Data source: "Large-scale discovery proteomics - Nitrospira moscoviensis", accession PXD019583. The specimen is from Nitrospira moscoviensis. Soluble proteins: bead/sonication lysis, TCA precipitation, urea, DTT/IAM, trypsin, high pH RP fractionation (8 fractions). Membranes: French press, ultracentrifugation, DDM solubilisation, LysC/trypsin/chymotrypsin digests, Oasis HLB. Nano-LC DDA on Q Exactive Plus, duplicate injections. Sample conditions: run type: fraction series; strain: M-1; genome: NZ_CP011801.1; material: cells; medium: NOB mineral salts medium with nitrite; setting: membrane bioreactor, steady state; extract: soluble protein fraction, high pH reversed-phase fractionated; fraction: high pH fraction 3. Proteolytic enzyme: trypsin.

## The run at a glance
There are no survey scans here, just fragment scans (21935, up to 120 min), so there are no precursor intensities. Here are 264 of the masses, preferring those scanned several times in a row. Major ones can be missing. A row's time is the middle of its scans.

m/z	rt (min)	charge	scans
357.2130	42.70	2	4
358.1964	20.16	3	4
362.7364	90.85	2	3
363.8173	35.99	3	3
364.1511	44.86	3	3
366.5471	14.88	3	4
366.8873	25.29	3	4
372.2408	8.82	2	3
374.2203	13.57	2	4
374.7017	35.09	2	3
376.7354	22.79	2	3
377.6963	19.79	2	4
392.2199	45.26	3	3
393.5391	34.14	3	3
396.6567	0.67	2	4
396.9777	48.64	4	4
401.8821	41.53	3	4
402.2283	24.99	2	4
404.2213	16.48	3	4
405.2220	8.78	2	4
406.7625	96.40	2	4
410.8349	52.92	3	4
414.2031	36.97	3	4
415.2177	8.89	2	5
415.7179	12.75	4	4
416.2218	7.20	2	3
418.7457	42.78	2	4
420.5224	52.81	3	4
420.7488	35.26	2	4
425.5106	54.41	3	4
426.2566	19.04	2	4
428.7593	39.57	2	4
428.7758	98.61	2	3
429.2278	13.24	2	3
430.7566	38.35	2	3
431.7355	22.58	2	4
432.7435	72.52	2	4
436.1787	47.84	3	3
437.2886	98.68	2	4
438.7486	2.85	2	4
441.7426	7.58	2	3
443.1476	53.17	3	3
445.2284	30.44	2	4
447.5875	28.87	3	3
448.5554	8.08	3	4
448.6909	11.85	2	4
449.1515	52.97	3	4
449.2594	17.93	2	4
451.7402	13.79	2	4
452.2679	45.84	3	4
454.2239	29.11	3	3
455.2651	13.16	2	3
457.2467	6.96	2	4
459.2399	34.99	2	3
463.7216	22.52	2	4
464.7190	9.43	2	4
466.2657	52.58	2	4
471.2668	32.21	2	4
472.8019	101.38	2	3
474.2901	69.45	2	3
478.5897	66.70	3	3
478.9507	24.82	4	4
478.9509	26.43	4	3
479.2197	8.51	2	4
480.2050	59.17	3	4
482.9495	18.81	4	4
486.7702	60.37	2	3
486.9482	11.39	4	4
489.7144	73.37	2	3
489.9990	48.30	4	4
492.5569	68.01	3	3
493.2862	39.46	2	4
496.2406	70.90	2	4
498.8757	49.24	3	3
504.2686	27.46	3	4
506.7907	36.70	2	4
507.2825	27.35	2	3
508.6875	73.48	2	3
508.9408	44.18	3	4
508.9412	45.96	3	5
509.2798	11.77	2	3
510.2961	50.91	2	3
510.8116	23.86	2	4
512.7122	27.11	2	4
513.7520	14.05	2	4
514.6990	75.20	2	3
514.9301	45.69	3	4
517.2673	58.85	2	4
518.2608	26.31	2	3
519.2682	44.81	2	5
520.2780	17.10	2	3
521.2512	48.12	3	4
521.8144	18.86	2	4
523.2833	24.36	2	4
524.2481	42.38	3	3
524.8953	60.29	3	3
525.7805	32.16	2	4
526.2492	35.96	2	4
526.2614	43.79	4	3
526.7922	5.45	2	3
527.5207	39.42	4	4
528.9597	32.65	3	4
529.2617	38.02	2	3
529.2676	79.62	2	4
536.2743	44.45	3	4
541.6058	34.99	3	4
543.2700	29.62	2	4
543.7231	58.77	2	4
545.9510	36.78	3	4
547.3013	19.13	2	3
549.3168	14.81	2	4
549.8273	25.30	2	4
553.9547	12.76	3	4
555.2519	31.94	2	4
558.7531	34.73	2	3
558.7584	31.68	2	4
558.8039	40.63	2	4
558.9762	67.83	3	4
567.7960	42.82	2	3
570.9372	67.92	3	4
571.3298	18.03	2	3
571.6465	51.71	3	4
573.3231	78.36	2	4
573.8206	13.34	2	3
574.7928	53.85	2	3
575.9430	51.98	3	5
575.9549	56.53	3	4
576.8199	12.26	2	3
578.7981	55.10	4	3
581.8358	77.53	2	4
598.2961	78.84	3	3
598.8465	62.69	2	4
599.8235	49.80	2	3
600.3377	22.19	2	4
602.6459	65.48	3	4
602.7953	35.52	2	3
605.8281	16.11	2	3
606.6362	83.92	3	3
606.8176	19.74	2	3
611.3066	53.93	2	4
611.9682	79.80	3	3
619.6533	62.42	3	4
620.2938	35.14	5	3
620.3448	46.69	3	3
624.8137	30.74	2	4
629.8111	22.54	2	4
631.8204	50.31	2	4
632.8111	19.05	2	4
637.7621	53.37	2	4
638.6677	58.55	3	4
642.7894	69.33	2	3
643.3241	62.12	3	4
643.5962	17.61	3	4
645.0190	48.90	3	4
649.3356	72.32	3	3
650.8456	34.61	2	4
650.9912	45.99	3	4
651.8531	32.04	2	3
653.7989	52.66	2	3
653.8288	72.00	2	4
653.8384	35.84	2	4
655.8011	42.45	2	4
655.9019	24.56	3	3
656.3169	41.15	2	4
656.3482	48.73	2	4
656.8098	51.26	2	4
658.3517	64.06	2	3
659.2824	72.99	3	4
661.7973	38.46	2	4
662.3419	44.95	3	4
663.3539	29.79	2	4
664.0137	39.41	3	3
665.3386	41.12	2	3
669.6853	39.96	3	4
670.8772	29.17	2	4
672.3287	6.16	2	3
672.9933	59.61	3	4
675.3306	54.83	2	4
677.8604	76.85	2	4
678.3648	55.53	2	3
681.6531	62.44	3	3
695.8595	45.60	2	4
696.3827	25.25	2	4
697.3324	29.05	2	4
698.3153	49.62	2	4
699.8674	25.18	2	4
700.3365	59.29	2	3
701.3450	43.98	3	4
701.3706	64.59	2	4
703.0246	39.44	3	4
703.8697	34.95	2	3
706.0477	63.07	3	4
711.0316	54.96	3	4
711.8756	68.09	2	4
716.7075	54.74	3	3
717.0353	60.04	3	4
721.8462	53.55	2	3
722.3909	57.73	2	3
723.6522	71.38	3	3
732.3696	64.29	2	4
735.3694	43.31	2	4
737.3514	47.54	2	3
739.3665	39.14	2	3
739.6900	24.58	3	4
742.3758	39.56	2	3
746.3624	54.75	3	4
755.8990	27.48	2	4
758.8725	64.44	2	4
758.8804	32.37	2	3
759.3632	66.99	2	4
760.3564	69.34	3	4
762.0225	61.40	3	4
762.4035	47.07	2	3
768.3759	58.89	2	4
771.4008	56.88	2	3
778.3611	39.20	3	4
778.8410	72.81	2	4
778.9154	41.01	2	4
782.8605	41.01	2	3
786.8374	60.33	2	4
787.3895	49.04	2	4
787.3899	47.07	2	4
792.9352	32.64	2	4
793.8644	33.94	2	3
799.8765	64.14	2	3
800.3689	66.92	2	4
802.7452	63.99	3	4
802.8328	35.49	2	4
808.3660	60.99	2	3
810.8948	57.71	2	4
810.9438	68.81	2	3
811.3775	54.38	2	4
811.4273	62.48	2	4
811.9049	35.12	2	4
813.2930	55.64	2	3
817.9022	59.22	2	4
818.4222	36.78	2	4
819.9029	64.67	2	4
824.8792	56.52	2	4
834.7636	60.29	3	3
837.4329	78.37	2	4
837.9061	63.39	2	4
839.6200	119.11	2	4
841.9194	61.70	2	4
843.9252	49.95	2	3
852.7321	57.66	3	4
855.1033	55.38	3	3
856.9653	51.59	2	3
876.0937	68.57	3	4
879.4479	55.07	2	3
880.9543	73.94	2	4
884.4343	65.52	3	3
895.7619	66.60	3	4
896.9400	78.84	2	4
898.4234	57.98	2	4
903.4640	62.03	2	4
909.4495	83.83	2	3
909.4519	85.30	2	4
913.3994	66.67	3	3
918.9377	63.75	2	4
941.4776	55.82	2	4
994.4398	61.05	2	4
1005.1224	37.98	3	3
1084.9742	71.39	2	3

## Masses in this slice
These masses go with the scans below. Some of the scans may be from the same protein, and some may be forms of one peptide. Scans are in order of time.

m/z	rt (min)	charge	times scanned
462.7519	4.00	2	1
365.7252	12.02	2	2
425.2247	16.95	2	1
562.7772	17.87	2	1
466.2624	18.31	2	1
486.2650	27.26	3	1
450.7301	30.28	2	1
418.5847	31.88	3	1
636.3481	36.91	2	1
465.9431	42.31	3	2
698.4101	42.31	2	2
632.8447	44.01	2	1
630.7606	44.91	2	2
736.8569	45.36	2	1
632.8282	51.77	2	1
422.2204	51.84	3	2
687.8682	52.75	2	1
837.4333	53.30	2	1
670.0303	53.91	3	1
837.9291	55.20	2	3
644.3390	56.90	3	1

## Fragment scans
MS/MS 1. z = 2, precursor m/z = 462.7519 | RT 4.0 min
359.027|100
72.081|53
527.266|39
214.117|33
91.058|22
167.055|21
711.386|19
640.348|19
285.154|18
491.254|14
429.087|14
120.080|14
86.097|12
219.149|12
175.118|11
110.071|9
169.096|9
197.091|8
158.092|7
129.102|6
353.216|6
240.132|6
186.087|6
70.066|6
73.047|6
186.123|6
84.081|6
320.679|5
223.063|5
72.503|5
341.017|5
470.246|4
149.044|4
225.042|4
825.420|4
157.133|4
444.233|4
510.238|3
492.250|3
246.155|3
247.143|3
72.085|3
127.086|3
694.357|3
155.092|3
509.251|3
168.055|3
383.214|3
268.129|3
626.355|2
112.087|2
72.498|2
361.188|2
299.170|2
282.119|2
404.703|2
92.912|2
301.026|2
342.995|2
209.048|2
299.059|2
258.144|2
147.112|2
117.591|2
Putative peptide: VNALGSHAR
Confidence: 99%
Competing matches: n/a
Source protein: UDP-N-acetylmuramate--L-alanine ligase (murC, A0A0K2G878)
Ion assignments:
72.081 → imm. V
86.097 → imm. L/I
110.071 → imm. H
112.087 → imm. R-NH3
158.092 → y1-NH3
175.118 → y1
186.087 → NA internal
186.123 → a2
197.091 → b2-NH3
214.117 → b2
240.132 → LGS-H2O internal
246.155 → y2
258.144 → LGS internal
268.129 → b3-NH3
282.119 → GSH internal
285.154 → b3
299.170 → NAL internal
320.679 → y6 2+
383.214 → y3
404.703 → y8-NH3 2+
470.246 → y4
509.251 → y5-H2O
510.238 → y5-NH3
527.266 → y5
640.348 → y6
694.357 → y7-NH3
711.386 → y7

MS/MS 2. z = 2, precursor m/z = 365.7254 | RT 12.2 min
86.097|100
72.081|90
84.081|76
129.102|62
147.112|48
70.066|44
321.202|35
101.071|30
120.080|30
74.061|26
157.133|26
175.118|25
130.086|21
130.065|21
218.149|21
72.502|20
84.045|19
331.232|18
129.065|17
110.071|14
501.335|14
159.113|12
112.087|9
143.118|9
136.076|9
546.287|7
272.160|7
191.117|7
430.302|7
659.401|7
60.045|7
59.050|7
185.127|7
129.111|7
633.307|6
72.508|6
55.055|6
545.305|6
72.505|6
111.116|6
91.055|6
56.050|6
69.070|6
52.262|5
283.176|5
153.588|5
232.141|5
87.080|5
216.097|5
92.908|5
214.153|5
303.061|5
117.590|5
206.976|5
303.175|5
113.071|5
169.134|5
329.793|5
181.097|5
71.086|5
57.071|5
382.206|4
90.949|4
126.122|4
Putative peptide: AGTGILAK
Confidence: 99%
Competing matches: n/a
Source protein: UDP-N-acetylmuramate--L-alanine ligase (murC, A0A0K2G878)
Ion assignments:
74.061 → imm. T
84.081 → imm. K-NH3
86.097 → imm. L/I
101.071 → a2
129.065 → b2
129.102 → y1-H2O
130.086 → y1-NH3
147.112 → y1
214.153 → y4-NH3 2+
216.097 → GTG internal
218.149 → y2
272.160 → TGI internal
321.202 → y7-H2O 2+
331.232 → y3
382.206 → b5-H2O
501.335 → y5
659.401 → y7

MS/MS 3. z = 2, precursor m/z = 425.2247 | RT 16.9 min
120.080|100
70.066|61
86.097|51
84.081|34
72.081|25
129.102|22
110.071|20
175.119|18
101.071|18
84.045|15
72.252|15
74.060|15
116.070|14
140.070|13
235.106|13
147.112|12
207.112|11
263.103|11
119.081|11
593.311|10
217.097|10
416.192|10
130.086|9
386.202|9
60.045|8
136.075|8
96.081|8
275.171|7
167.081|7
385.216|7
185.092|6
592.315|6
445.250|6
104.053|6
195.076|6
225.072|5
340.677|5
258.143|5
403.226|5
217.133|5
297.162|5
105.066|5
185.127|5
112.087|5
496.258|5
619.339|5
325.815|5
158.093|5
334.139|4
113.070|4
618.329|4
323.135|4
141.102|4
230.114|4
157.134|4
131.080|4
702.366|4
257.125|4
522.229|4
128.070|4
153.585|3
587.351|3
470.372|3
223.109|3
Putative peptide: FDAIQQK
Confidence: 85%
Competing matches: n/a
Source protein: Small ribosomal subunit protein uS7 (rpsG, A0A0K2G9L3)
Ion assignments:
84.045 → imm. Q-NH3
84.081 → imm. K-NH3
86.097 → imm. L/I
101.071 → imm. Q
120.080 → imm. F
129.102 → y1-H2O
130.086 → y1-NH3
147.112 → y1
235.106 → a2
258.143 → y2-NH3
263.103 → b2
275.171 → y2
334.139 → b3
385.216 → y3-H2O
386.202 → y3-NH3
403.226 → y3
587.351 → y5
702.366 → y6

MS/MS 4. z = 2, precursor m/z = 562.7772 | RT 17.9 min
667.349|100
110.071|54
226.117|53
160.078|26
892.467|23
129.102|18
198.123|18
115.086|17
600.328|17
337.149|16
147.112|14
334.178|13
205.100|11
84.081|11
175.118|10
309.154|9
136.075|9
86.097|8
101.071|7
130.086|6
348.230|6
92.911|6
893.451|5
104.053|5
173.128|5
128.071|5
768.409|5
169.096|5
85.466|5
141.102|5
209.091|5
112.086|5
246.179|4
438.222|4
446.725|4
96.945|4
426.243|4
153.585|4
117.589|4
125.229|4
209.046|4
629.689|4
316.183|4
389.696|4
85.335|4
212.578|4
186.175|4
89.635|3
Putative peptide: MTPQPGSGPPR
Confidence: 90%
Competing matches: n/a
Source protein: Uncharacterized protein (NITMOv2_0581, A0A0K2G8U5)
Ion assignments:
101.071 → imm. Q
104.053 → imm. M
112.086 → imm. R-NH3
175.118 → y1
205.100 → a2
334.178 → y7 2+
389.696 → y8-NH3 2+
426.243 → y4
438.222 → y9-NH3 2+
667.349 → y7
892.467 → y9

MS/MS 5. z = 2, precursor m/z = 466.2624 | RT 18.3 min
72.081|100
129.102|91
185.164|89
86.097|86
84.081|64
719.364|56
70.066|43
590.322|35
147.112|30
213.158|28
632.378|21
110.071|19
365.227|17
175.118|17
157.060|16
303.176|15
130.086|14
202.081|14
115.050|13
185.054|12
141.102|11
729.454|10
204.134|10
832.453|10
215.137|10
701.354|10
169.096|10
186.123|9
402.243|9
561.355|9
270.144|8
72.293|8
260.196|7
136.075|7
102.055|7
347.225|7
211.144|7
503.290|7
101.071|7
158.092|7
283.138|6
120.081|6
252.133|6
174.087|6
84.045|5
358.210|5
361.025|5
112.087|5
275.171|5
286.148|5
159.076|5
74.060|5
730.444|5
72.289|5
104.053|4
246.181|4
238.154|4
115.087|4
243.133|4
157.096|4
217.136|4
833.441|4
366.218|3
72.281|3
Putative peptide: VLESTVGAR
Confidence: 99%
Competing matches: n/a
Source protein: XRE family transcriptional regulator (NITMOv2_4844, A0A0K2GKR1)
Ion assignments:
72.081 → imm. V
74.060 → imm. T
84.045 → imm. E-H2O
86.097 → imm. L/I
102.055 → imm. E
112.087 → imm. R-NH3
129.102 → VG-CO internal
157.096 → VG internal
158.092 → y1-NH3
175.118 → y1
185.164 → a2
213.158 → b2
215.137 → LE-CO internal
243.133 → LE internal
286.148 → y3-NH3
303.176 → y3
402.243 → y4
503.290 → y5
590.322 → y6
701.354 → y7-H2O
719.364 → y7
832.453 → y8

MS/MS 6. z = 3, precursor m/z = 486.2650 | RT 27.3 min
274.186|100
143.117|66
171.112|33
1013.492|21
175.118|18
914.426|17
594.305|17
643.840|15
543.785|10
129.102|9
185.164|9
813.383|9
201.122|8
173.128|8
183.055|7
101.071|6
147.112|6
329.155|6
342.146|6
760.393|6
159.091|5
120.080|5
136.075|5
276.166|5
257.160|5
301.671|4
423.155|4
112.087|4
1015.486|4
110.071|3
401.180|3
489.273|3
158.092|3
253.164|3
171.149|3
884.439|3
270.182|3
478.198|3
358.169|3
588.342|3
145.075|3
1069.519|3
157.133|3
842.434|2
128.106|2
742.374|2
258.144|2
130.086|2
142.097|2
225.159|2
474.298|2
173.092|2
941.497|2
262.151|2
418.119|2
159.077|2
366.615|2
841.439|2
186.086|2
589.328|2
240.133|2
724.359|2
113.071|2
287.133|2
Putative peptide: AVVTGQAIDRGDVR
Confidence: 90%
Competing matches: n/a
Source protein: PorV/PorQ family protein (NITMOv2_2288, A0A0K2GCV8)
Ion assignments:
101.071 → imm. Q
112.087 → imm. R-NH3
143.117 → a2
158.092 → y1-NH3
159.077 → TG internal
171.112 → b2
173.128 → VT-CO internal
175.118 → y1
186.086 → GQ internal
201.122 → VT internal
240.133 → VTG-H2O internal
257.160 → y2-NH3
258.144 → VTG internal
270.182 → b3
274.186 → y2
287.133 → TGQ internal
301.671 → y5 2+
329.155 → DRG internal
358.169 → TGQA internal
543.785 → y10 2+
594.305 → y11 2+
643.840 → y12 2+

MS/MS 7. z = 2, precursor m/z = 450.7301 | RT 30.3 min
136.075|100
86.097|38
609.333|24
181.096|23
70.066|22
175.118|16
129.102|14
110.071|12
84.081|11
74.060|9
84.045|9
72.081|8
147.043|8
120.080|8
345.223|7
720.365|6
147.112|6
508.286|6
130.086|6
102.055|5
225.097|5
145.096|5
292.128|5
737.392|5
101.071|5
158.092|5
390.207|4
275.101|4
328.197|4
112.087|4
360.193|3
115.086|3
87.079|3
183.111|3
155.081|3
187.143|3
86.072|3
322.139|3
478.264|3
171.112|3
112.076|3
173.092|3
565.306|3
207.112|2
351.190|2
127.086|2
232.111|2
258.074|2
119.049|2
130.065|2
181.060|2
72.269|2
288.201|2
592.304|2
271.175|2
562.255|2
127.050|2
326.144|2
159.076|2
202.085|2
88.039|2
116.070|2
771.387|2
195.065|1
Putative peptide: YQTYGLR
Confidence: 99%
Competing matches: n/a
Source protein: UDP-N-acetylmuramate--L-alanine ligase (murC, A0A0K2G878)
Ion assignments:
74.060 → imm. T
84.045 → imm. Q-NH3
86.097 → imm. L/I
101.071 → imm. Q
112.087 → imm. R-NH3
136.075 → imm. Y
158.092 → y1-NH3
171.112 → GL internal
175.118 → y1
271.175 → y2-NH3
275.101 → b2-NH3
288.201 → y2
292.128 → b2
322.139 → TYG internal
328.197 → y3-NH3
345.223 → y3
360.193 → y6-H2O 2+
508.286 → y4
592.304 → y5-NH3
609.333 → y5
720.365 → y6-NH3
737.392 → y6

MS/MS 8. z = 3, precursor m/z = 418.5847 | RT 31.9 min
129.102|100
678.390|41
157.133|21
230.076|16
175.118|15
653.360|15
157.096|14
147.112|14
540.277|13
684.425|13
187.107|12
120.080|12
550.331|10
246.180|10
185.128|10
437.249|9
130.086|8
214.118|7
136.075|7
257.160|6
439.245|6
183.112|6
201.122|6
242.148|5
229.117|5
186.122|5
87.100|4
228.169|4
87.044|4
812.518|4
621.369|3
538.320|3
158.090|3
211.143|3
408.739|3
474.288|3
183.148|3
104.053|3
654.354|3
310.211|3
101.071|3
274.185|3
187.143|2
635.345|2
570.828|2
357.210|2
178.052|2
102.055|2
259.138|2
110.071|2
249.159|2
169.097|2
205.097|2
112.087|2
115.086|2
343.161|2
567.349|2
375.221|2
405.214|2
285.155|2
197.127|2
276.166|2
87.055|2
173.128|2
Putative peptide: IDNVKPIVEVK
Confidence: 90%
Competing matches: n/a
Source protein: Small ribosomal subunit protein uS7 (rpsG, A0A0K2G9L3)
Ion assignments:
87.055 → imm. N
102.055 → imm. E
129.102 → y1-H2O
130.086 → y1-NH3
147.112 → y1
201.122 → a2
228.169 → y2-H2O
229.117 → b2
246.180 → y2
343.161 → b3
357.210 → y3-H2O
375.221 → y3
474.288 → y4
570.828 → y10 2+
684.425 → y6
812.518 → y7

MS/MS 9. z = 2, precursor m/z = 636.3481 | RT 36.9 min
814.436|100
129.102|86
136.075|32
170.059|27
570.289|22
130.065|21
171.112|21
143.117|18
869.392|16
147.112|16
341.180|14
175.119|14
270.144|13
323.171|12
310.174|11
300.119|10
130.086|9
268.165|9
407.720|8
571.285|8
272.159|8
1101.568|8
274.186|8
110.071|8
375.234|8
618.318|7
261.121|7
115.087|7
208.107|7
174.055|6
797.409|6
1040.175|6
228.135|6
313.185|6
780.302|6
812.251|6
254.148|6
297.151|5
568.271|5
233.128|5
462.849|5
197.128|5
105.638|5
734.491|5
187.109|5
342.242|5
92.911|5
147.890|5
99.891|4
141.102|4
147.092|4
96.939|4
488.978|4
Putative peptide: VATSVPVQDSIR
Confidence: 99%
Competing matches: n/a
Source protein: DNA polymerase, beta-like region (NITMOv2_1891, A0A0K2GBG3)
Ion assignments:
143.117 → a2
171.112 → b2
175.119 → y1
254.148 → b3-H2O
272.159 → b3
341.180 → b4-H2O
375.234 → y3
407.720 → y7 2+
618.318 → y5
797.409 → y7-NH3
814.436 → y7

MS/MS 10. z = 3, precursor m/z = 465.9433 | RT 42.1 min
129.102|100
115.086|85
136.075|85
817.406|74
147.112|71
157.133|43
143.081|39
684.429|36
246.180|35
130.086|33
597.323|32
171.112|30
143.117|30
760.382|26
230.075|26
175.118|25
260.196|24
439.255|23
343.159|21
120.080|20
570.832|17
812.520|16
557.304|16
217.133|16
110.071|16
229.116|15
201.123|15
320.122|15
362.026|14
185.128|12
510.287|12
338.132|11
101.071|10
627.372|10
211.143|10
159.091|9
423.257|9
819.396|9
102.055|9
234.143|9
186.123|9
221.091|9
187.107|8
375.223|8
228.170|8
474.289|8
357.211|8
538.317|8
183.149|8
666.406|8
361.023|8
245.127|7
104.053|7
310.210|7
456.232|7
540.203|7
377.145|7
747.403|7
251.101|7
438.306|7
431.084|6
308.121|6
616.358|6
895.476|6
Compared with scan 8, this peptide measures about 142.08 Da heavier. The peaks in common include scan 8's y1, y2, y3, y4, y6, y7 and y10 2+.
Putative peptide: AAIDNVKPIVEVK
Confidence: 99%
Competing matches: n/a
Source protein: Small ribosomal subunit protein uS7 (rpsG, A0A0K2G9L3)
Ion assignments:
102.055 → imm. E
115.086 → a2
129.102 → y1-H2O
130.086 → y1-NH3
143.081 → b2
147.112 → y1
228.170 → a3
246.180 → y2
310.210 → PIV internal
343.159 → IDN internal
357.211 → y3-H2O
375.223 → y3
438.306 → VKPI internal
439.255 → PIVE internal
474.289 → y4
538.317 → PIVEV internal
570.832 → y10 2+
616.358 → b12-H2O 2+
627.372 → y11 2+
684.429 → y6
812.520 → y7

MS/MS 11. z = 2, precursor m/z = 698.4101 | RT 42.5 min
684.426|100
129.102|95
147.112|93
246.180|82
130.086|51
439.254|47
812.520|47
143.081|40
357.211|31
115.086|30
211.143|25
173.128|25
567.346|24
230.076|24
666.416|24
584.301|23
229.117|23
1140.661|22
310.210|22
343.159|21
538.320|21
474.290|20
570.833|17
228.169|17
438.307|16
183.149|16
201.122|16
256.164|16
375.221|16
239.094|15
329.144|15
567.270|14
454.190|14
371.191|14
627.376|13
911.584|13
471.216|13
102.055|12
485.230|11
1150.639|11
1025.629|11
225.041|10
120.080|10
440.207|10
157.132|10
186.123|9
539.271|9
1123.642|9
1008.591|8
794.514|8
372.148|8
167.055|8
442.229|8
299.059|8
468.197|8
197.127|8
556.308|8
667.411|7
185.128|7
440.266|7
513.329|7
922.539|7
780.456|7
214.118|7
Same neutral mass as scan 10, at another charge and at about the same time. Recurring here: scan 10's y1, y2, y3, y4, y6, y7, y10 2+ and y11 2+.
Putative peptide: AAIDNVKPIVEVK
Confidence: 99%
Competing matches: n/a
Source protein: Small ribosomal subunit protein uS7 (rpsG, A0A0K2G9L3)
Ion assignments:
102.055 → imm. E
115.086 → a2
129.102 → y1-H2O
130.086 → y1-NH3
143.081 → b2
147.112 → y1
157.132 → AI-CO internal
183.149 → PI-CO internal
185.128 → AI internal
186.123 → NV-CO internal
201.122 → ID-CO internal
211.143 → PI internal
214.118 → NV internal
228.169 → a3
229.117 → ID internal
230.076 → DN internal
246.180 → y2
256.164 → b3
310.210 → PIV internal
329.144 → DNV internal
343.159 → IDN internal
357.211 → y3-H2O
371.191 → b4
375.221 → y3
438.307 → VKPI internal
439.254 → PIVE internal
442.229 → IDNV internal
474.290 → y4
485.230 → b5
538.320 → PIVEV internal
556.308 → a6
567.270 → b6-NH3
570.833 → y10 2+
584.301 → b6
627.376 → y11 2+
666.416 → y6-H2O
684.426 → y6
794.514 → y7-H2O
812.520 → y7
911.584 → y8
922.539 → b9
1025.629 → y9
1140.661 → y10
1150.639 → b11

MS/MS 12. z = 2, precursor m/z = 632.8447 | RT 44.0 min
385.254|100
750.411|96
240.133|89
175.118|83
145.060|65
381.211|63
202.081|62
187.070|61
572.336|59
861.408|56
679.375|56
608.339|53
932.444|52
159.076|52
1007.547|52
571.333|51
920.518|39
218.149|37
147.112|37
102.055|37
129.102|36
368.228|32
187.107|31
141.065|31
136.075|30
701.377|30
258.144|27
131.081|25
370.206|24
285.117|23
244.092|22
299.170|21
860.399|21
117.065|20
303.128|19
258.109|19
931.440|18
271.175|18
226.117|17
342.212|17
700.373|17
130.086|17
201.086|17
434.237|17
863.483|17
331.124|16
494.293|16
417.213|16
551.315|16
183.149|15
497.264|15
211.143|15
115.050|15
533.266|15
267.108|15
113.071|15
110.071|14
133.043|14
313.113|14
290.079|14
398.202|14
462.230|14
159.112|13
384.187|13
Putative peptide: GTVSGIAAGGLYAK
Confidence: 99%
Competing matches: n/a
Source protein: PorV/PorQ family protein (NITMOv2_2288, A0A0K2GCV8)
Ion assignments:
129.102 → y1-H2O
130.086 → y1-NH3
131.081 → a2
136.075 → imm. Y
141.065 → b2-H2O
147.112 → y1
159.076 → b2
218.149 → y2
240.133 → b3-H2O
258.144 → b3
299.170 → AGGL internal
381.211 → y3
384.187 → b5-H2O
494.293 → y4
551.315 → y5
608.339 → y6
679.375 → y7
750.411 → y8
920.518 → y10
1007.547 → y11

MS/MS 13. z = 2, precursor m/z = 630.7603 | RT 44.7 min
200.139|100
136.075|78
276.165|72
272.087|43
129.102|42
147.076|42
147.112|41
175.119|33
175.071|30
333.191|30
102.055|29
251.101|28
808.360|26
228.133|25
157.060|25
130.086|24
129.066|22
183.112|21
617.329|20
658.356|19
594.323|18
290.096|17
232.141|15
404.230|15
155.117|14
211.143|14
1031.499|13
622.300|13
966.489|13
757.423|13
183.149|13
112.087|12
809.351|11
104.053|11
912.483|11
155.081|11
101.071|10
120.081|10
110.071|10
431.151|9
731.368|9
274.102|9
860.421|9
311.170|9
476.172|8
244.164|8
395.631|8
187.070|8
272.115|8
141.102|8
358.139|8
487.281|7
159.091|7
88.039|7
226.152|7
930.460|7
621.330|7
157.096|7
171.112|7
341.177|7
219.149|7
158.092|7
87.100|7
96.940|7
Putative peptide: SSDYGESMAWK
Confidence: 99%
Competing matches: n/a
Source protein: Precorrin-2 C(20)-methyltransferase (cobI, A0A0K2GAM2)
Ion assignments:
88.039 → imm. D
102.055 → imm. E
104.053 → imm. M
129.102 → y1-H2O
130.086 → y1-NH3
136.075 → imm. Y
147.076 → a2
147.112 → y1
157.060 → b2-H2O
159.091 → imm. W
175.071 → b2
272.087 → b3-H2O
274.102 → GES internal
290.096 → b3
333.191 → y2
404.230 → y3
622.300 → y5
808.360 → y7

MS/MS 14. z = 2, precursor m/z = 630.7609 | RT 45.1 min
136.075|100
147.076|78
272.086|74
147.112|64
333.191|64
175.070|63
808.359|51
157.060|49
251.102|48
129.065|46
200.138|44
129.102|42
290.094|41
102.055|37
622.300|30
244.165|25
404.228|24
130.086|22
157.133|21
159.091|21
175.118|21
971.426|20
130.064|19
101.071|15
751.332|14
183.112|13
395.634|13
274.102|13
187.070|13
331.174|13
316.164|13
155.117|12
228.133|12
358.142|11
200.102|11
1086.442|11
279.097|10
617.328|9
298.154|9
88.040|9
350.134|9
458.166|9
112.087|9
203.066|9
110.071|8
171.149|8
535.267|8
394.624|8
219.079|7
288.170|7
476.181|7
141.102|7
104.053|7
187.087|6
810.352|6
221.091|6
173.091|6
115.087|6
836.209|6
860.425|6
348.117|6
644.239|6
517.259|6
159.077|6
Same precursor as scan 13 and at about the same time. Shared peaks include scan 13's b2, b3, y1, y2, y3, y5 and y7.
Putative peptide: SSDYGESMAWK
Confidence: 99%
Competing matches: n/a
Source protein: Precorrin-2 C(20)-methyltransferase (cobI, A0A0K2GAM2)
Ion assignments:
88.040 → imm. D
102.055 → imm. E
104.053 → imm. M
129.102 → y1-H2O
130.086 → y1-NH3
136.075 → imm. Y
147.076 → a2
147.112 → y1
157.060 → b2-H2O
159.077 → GE-CO internal
159.091 → imm. W
175.070 → b2
187.070 → GE internal
203.066 → SD internal
219.079 → SM internal
221.091 → YG internal
251.102 → DY-CO internal
272.086 → b3-H2O
274.102 → GES internal
279.097 → DY internal
290.094 → b3
316.164 → y2-NH3
333.191 → y2
350.134 → YGE internal
404.228 → y3
517.259 → y4-H2O
535.267 → y4
622.300 → y5
751.332 → y6
808.359 → y7
971.426 → y8
1086.442 → y9

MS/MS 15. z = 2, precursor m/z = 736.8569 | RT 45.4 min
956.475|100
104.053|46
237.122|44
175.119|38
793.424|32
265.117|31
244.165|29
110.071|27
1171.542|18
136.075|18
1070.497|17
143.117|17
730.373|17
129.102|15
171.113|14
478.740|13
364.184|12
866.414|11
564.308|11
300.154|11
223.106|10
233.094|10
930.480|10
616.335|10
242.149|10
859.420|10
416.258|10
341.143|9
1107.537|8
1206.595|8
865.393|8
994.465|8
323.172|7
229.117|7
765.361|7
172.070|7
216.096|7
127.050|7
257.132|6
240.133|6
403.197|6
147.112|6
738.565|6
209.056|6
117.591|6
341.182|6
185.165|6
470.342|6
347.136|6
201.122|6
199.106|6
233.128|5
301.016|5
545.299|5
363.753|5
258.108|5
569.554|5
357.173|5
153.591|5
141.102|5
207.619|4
Putative peptide: GLMTNPENAELQR
Confidence: 99%
Competing matches: n/a
Source protein: Putative Outer membrane efflux protein (NITMOv2_4293, A0A0K2GI97)
Ion assignments:
104.053 → imm. M
143.117 → a2
171.113 → b2
175.119 → y1
341.143 → NPE internal
347.136 → MTN internal
357.173 → y6-NH3 2+
403.197 → b4
416.258 → y3
478.740 → y8 2+
545.299 → y4
616.335 → y5
730.373 → y6
859.420 → y7
956.475 → y8
1070.497 → y9
1171.542 → y10

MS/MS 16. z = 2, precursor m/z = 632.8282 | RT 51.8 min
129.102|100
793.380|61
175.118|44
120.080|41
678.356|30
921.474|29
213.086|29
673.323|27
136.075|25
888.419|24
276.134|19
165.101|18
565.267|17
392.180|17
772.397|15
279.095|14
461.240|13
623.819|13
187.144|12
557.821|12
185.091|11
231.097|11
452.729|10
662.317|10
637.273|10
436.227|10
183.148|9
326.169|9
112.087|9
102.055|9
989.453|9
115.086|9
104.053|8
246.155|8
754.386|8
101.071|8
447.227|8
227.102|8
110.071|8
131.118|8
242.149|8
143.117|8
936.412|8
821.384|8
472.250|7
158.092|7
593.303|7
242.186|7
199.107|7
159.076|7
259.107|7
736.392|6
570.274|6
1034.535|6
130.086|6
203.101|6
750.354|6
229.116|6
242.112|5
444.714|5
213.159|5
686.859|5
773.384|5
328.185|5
Putative peptide: ETLKDIENFR
Confidence: 99%
Competing matches: n/a
Source protein: PorV/PorQ family protein (NITMOv2_2288, A0A0K2GCV8)
Ion assignments:
102.055 → a1
112.087 → imm. R-NH3
120.080 → imm. F
158.092 → y1-NH3
175.118 → y1
203.101 → a2
213.086 → b2-H2O
231.097 → b2
326.169 → b3-H2O
436.227 → y3
452.729 → y7-NH3 2+
461.240 → y7 2+
565.267 → y4
570.274 → b5-NH3
623.819 → parent-H2O 2+
678.356 → y5
793.380 → y6
921.474 → y7

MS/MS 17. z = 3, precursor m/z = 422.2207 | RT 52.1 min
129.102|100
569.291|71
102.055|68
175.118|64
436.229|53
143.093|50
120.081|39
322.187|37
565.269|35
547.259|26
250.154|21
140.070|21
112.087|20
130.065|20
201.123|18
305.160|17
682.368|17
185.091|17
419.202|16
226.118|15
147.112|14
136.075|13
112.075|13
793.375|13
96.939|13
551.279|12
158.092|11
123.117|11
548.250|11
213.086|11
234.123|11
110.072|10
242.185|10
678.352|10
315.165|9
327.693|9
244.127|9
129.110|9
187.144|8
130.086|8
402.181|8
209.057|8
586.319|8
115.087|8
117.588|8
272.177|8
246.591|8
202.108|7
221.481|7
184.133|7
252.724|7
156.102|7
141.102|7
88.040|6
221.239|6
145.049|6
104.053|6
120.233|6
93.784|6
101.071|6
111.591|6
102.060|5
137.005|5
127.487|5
The same neutral mass as scan 16, at another charge and at about the same time. Recurring here: scan 16's y1, y3, y4, y5 and y6.
Putative peptide: ETLKDIENFR
Confidence: 99%
Competing matches: n/a
Source protein: PorV/PorQ family protein (NITMOv2_2288, A0A0K2GCV8)
Ion assignments:
88.040 → imm. D
102.055 → a1
112.087 → imm. R-NH3
120.081 → imm. F
158.092 → y1-NH3
175.118 → y1
213.086 → b2-H2O
242.185 → LK internal
244.127 → KD internal
305.160 → y2-NH3
322.187 → y2
419.202 → y3-NH3
436.229 → y3
547.259 → y4-H2O
548.250 → y4-NH3
565.269 → y4
569.291 → b5-H2O
678.352 → y5
682.368 → b6-H2O
793.375 → y6

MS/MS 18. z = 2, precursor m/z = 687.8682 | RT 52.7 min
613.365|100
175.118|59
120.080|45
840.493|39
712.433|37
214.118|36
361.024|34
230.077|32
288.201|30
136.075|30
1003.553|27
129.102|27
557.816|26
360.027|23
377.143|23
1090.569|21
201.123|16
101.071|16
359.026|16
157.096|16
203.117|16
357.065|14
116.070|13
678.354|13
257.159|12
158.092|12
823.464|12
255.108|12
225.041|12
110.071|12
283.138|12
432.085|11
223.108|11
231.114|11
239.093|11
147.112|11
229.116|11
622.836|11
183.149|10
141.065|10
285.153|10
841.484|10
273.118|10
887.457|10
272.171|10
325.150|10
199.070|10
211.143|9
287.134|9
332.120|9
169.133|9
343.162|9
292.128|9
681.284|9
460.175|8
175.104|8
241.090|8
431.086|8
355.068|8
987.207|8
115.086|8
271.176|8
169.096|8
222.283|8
Putative peptide: VGGASYQVPVEIR
Confidence: 99%
Competing matches: n/a
Source protein: Small ribosomal subunit protein uS7 (rpsG, A0A0K2G9L3)
Ion assignments:
101.071 → imm. Q
129.102 → a2
136.075 → imm. Y
157.096 → b2
158.092 → y1-NH3
175.118 → y1
201.123 → VE-CO internal
214.118 → b3
229.116 → VE internal
257.159 → a4
271.176 → y2-NH3
273.118 → GGAS internal
285.153 → b4
288.201 → y2
292.128 → YQ internal
613.365 → y5
712.433 → y6
823.464 → y7-NH3
840.493 → y7
1003.553 → y8

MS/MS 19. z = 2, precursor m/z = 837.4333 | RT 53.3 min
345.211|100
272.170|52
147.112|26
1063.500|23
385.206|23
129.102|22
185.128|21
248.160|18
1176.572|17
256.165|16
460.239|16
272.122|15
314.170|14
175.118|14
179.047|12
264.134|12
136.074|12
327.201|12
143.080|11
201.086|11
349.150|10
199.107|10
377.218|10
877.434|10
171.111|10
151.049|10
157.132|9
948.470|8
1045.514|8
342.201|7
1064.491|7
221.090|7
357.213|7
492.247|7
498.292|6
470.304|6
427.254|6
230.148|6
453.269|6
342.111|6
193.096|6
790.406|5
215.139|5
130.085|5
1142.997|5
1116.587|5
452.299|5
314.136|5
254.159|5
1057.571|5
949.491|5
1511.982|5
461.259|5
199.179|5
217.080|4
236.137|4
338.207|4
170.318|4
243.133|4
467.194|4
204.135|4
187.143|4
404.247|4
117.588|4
Putative peptide: LAAELLDASNNTGASVK
Confidence: 99%
Competing matches: n/a
Source protein: Small ribosomal subunit protein uS7 (rpsG, A0A0K2G9L3)
Ion assignments:
129.102 → y1-H2O
130.085 → y1-NH3
147.112 → y1
157.132 → a2
185.128 → b2
256.165 → b3
272.122 → AAE internal
314.170 → AEL internal
342.201 → LLD internal
357.213 → a4
385.206 → b4
404.247 → y4
427.254 → AELL internal
498.292 → b5
790.406 → y8
877.434 → y9
948.470 → y10
1063.500 → y11
1176.572 → y12

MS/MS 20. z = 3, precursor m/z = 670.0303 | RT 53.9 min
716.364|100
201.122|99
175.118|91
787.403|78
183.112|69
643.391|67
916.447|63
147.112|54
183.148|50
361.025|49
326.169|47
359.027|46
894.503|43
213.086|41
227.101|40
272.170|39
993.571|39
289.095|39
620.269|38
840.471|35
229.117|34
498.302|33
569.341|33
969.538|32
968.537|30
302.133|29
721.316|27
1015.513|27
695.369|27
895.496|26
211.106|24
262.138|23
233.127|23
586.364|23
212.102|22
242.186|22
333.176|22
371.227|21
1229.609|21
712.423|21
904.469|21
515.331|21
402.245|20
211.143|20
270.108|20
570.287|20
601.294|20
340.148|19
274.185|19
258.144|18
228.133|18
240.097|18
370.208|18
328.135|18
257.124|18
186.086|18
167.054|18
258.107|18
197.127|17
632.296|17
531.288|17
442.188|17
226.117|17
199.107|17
Putative peptide: AKAGAVAPLDVVEAGQEVQR
Confidence: 99%
Competing matches: n/a
Source protein: Putative Outer membrane efflux protein (NITMOv2_4293, A0A0K2GI97)
Ion assignments:
175.118 → y1
183.112 → b2-NH3
228.133 → GAV internal
240.097 → EAG-H2O internal
257.124 → AGQ internal
258.107 → EAG internal
326.169 → PLD internal
402.245 → y3
498.302 → b6
531.288 → y4
569.341 → b7
716.364 → y6
787.403 → y7
894.503 → b10
916.447 → y8
993.571 → b11
1015.513 → y9
1229.609 → y11
Probable second peptide in the scan: EVELKNPYENM[+15.9949]GAQLVR (3+, m/z 669.34): b2 229.117, y2 274.185, y4 515.331, y5 586.364, y6 643.391, y8 904.469

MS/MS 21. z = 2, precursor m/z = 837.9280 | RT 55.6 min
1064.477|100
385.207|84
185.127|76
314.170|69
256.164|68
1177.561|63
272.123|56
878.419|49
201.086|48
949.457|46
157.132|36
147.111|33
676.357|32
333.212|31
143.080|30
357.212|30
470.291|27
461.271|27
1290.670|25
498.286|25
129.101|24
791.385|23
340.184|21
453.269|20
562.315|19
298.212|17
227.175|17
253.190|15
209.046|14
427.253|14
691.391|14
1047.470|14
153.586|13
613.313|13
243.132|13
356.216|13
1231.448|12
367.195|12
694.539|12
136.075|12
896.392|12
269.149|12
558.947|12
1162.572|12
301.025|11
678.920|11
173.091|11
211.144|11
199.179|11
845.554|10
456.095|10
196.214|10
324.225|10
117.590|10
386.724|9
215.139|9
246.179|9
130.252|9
Compared with scan 19, the neutral mass is about 0.99 Da heavier. Recurring here: scan 19's b2, b3, b4, b5 and y1. Moved by the same mass: scan 19's y8 to 791.385, y9 to 878.419, y10 to 949.457, y11 to 1064.477, y12 to 1177.561.
Putative peptide: LAAELLDASN[+0.9840]NTGASVK
Confidence: 95%
Competing matches: LAAELLDASNN[+0.9840]TGASVK, probability 5%
The doubt is over which residue is modified.
Source protein: Small ribosomal subunit protein uS7 (rpsG, A0A0K2G9L3)
Ion assignments (best match):
129.101 → y1-H2O
143.080 → AA internal
147.111 → y1
157.132 → a2
173.091 → AE-CO internal
185.127 → b2
199.179 → LL-CO internal
201.086 → AE internal
215.139 → EL-CO internal
227.175 → LL internal
243.132 → EL internal
246.179 → y2
256.164 → b3
272.123 → AAE internal
314.170 → AEL internal
333.212 → y3
356.216 → ELL internal
357.212 → a4
367.195 → b4-H2O
385.207 → b4
427.253 → AELL internal
461.271 → y5
470.291 → a5
498.286 → b5
562.315 → y6
676.357 → y7
791.385 → y8
878.419 → y9
949.457 → y10
1064.477 → y11
1177.561 → y12

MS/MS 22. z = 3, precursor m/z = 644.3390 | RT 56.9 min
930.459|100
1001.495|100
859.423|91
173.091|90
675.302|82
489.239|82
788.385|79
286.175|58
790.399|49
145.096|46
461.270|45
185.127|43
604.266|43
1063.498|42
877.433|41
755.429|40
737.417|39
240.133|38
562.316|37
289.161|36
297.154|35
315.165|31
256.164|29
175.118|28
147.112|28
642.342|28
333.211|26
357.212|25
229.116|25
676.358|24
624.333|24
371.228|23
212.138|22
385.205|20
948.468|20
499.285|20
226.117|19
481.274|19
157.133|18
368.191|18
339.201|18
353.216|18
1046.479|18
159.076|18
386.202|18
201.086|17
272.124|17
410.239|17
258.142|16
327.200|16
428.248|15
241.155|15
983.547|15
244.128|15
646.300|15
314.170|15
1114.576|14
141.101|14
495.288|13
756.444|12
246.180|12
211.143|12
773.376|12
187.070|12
Relative to scan 19, this peptide measures about 257.14 Da heavier. The peaks in common include that scan's y1, y8, y9, y10 and y11. Moved by the same mass: scan 19's b4 to 642.342 (b6 here), b5 to 755.429 (b7 here).
Putative peptide: EKLAAELLDASNNTGASVK
Confidence: 99%
Competing matches: n/a
Source protein: Small ribosomal subunit protein uS7 (rpsG, A0A0K2G9L3)
Ion assignments:
147.112 → y1
240.133 → b2-H2O
246.180 → y2
256.164 → LAA internal
258.142 → b2
272.124 → AAE internal
314.170 → AEL internal
315.165 → GASV internal
333.211 → y3
353.216 → b3-H2O
371.228 → b3
385.205 → LAAE internal
461.270 → y5
495.288 → b5-H2O
562.316 → y6
624.333 → b6-H2O
642.342 → b6
676.358 → y7
737.417 → b7-H2O
755.429 → b7
773.376 → y8-NH3
790.399 → y8
859.423 → y9-H2O
877.433 → y9
930.459 → y10-H2O
948.468 → y10
1046.479 → y11-NH3
1063.498 → y11
Probable second peptide in the scan: TAIAAALADAENR (2+, m/z 643.84): b2 173.091, y1 175.118, b3 286.175, y2 289.161, b4 357.212, b5 428.248, y4 489.239, b6 499.285, y5 604.266, y6 675.302, y7 788.385, y10 1001.495, y11 1114.576

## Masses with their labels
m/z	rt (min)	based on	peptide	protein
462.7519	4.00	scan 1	VNALGSHAR	murC
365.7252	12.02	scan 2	AGTGILAK	murC
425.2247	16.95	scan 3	FDAIQQK	rpsG
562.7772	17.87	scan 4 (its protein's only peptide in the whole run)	MTPQPGSGPPR	Uncharacterized protein (A0A0K2G8U5) (rests on one peptide)
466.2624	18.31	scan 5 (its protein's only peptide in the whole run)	VLESTVGAR	XRE family transcriptional regulator (A0A0K2GKR1) (rests on one peptide)
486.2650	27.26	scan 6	AVVTGQAIDRGDVR	PorV/PorQ family protein (A0A0K2GCV8)
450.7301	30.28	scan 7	YQTYGLR	murC
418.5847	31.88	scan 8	IDNVKPIVEVK	rpsG
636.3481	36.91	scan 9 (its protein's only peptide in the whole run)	VATSVPVQDSIR	DNA polymerase, beta-like region (A0A0K2GBG3) (rests on one peptide)
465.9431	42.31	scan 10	AAIDNVKPIVEVK	rpsG
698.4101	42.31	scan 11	AAIDNVKPIVEVK	rpsG
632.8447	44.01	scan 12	GTVSGIAAGGLYAK	PorV/PorQ family protein (A0A0K2GCV8)
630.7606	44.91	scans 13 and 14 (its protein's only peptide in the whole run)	SSDYGESMAWK	cobI (rests on one peptide)
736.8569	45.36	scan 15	GLMTNPENAELQR	Putative Outer membrane efflux protein (A0A0K2GI97)
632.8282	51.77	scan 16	ETLKDIENFR	PorV/PorQ family protein (A0A0K2GCV8)
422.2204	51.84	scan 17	ETLKDIENFR	PorV/PorQ family protein (A0A0K2GCV8)
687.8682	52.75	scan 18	VGGASYQVPVEIR	rpsG
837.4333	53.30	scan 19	LAAELLDASNNTGASVK	rpsG
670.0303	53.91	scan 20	AKAGAVAPLDVVEAGQEVQR	Putative Outer membrane efflux protein (A0A0K2GI97)
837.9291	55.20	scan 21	LAAELLDASN[+0.9840]NTGASVK (site uncertain)	rpsG
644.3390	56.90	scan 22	EKLAAELLDASNNTGASVK	rpsG

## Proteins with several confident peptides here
- Scans 1, 2 and 7: 3 peptides of UDP-N-acetylmuramate--L-alanine ligase (murC, A0A0K2G878). These scans cover residues 178-186, 268-274 and 487-494 of its 499 residues.
- Scans 3, 8, 10, 11, 18, 19, 21 and 22: 6 peptides of Small ribosomal subunit protein uS7 (rpsG, A0A0K2G9L3). These scans cover residues 47-53, 64-76, 80-92 and 118-136 of its 156 residues.
- Scans 6, 12, 16 and 17: 3 peptides of PorV/PorQ family protein (NITMOv2_2288, A0A0K2GCV8). These scans cover residues 67-90 and 107-120 of its 368 residues.
- Scans 15 and 20: 2 peptides of Putative Outer membrane efflux protein (NITMOv2_4293, A0A0K2GI97). These scans cover residues 153-165 and 223-242 of its 492 residues.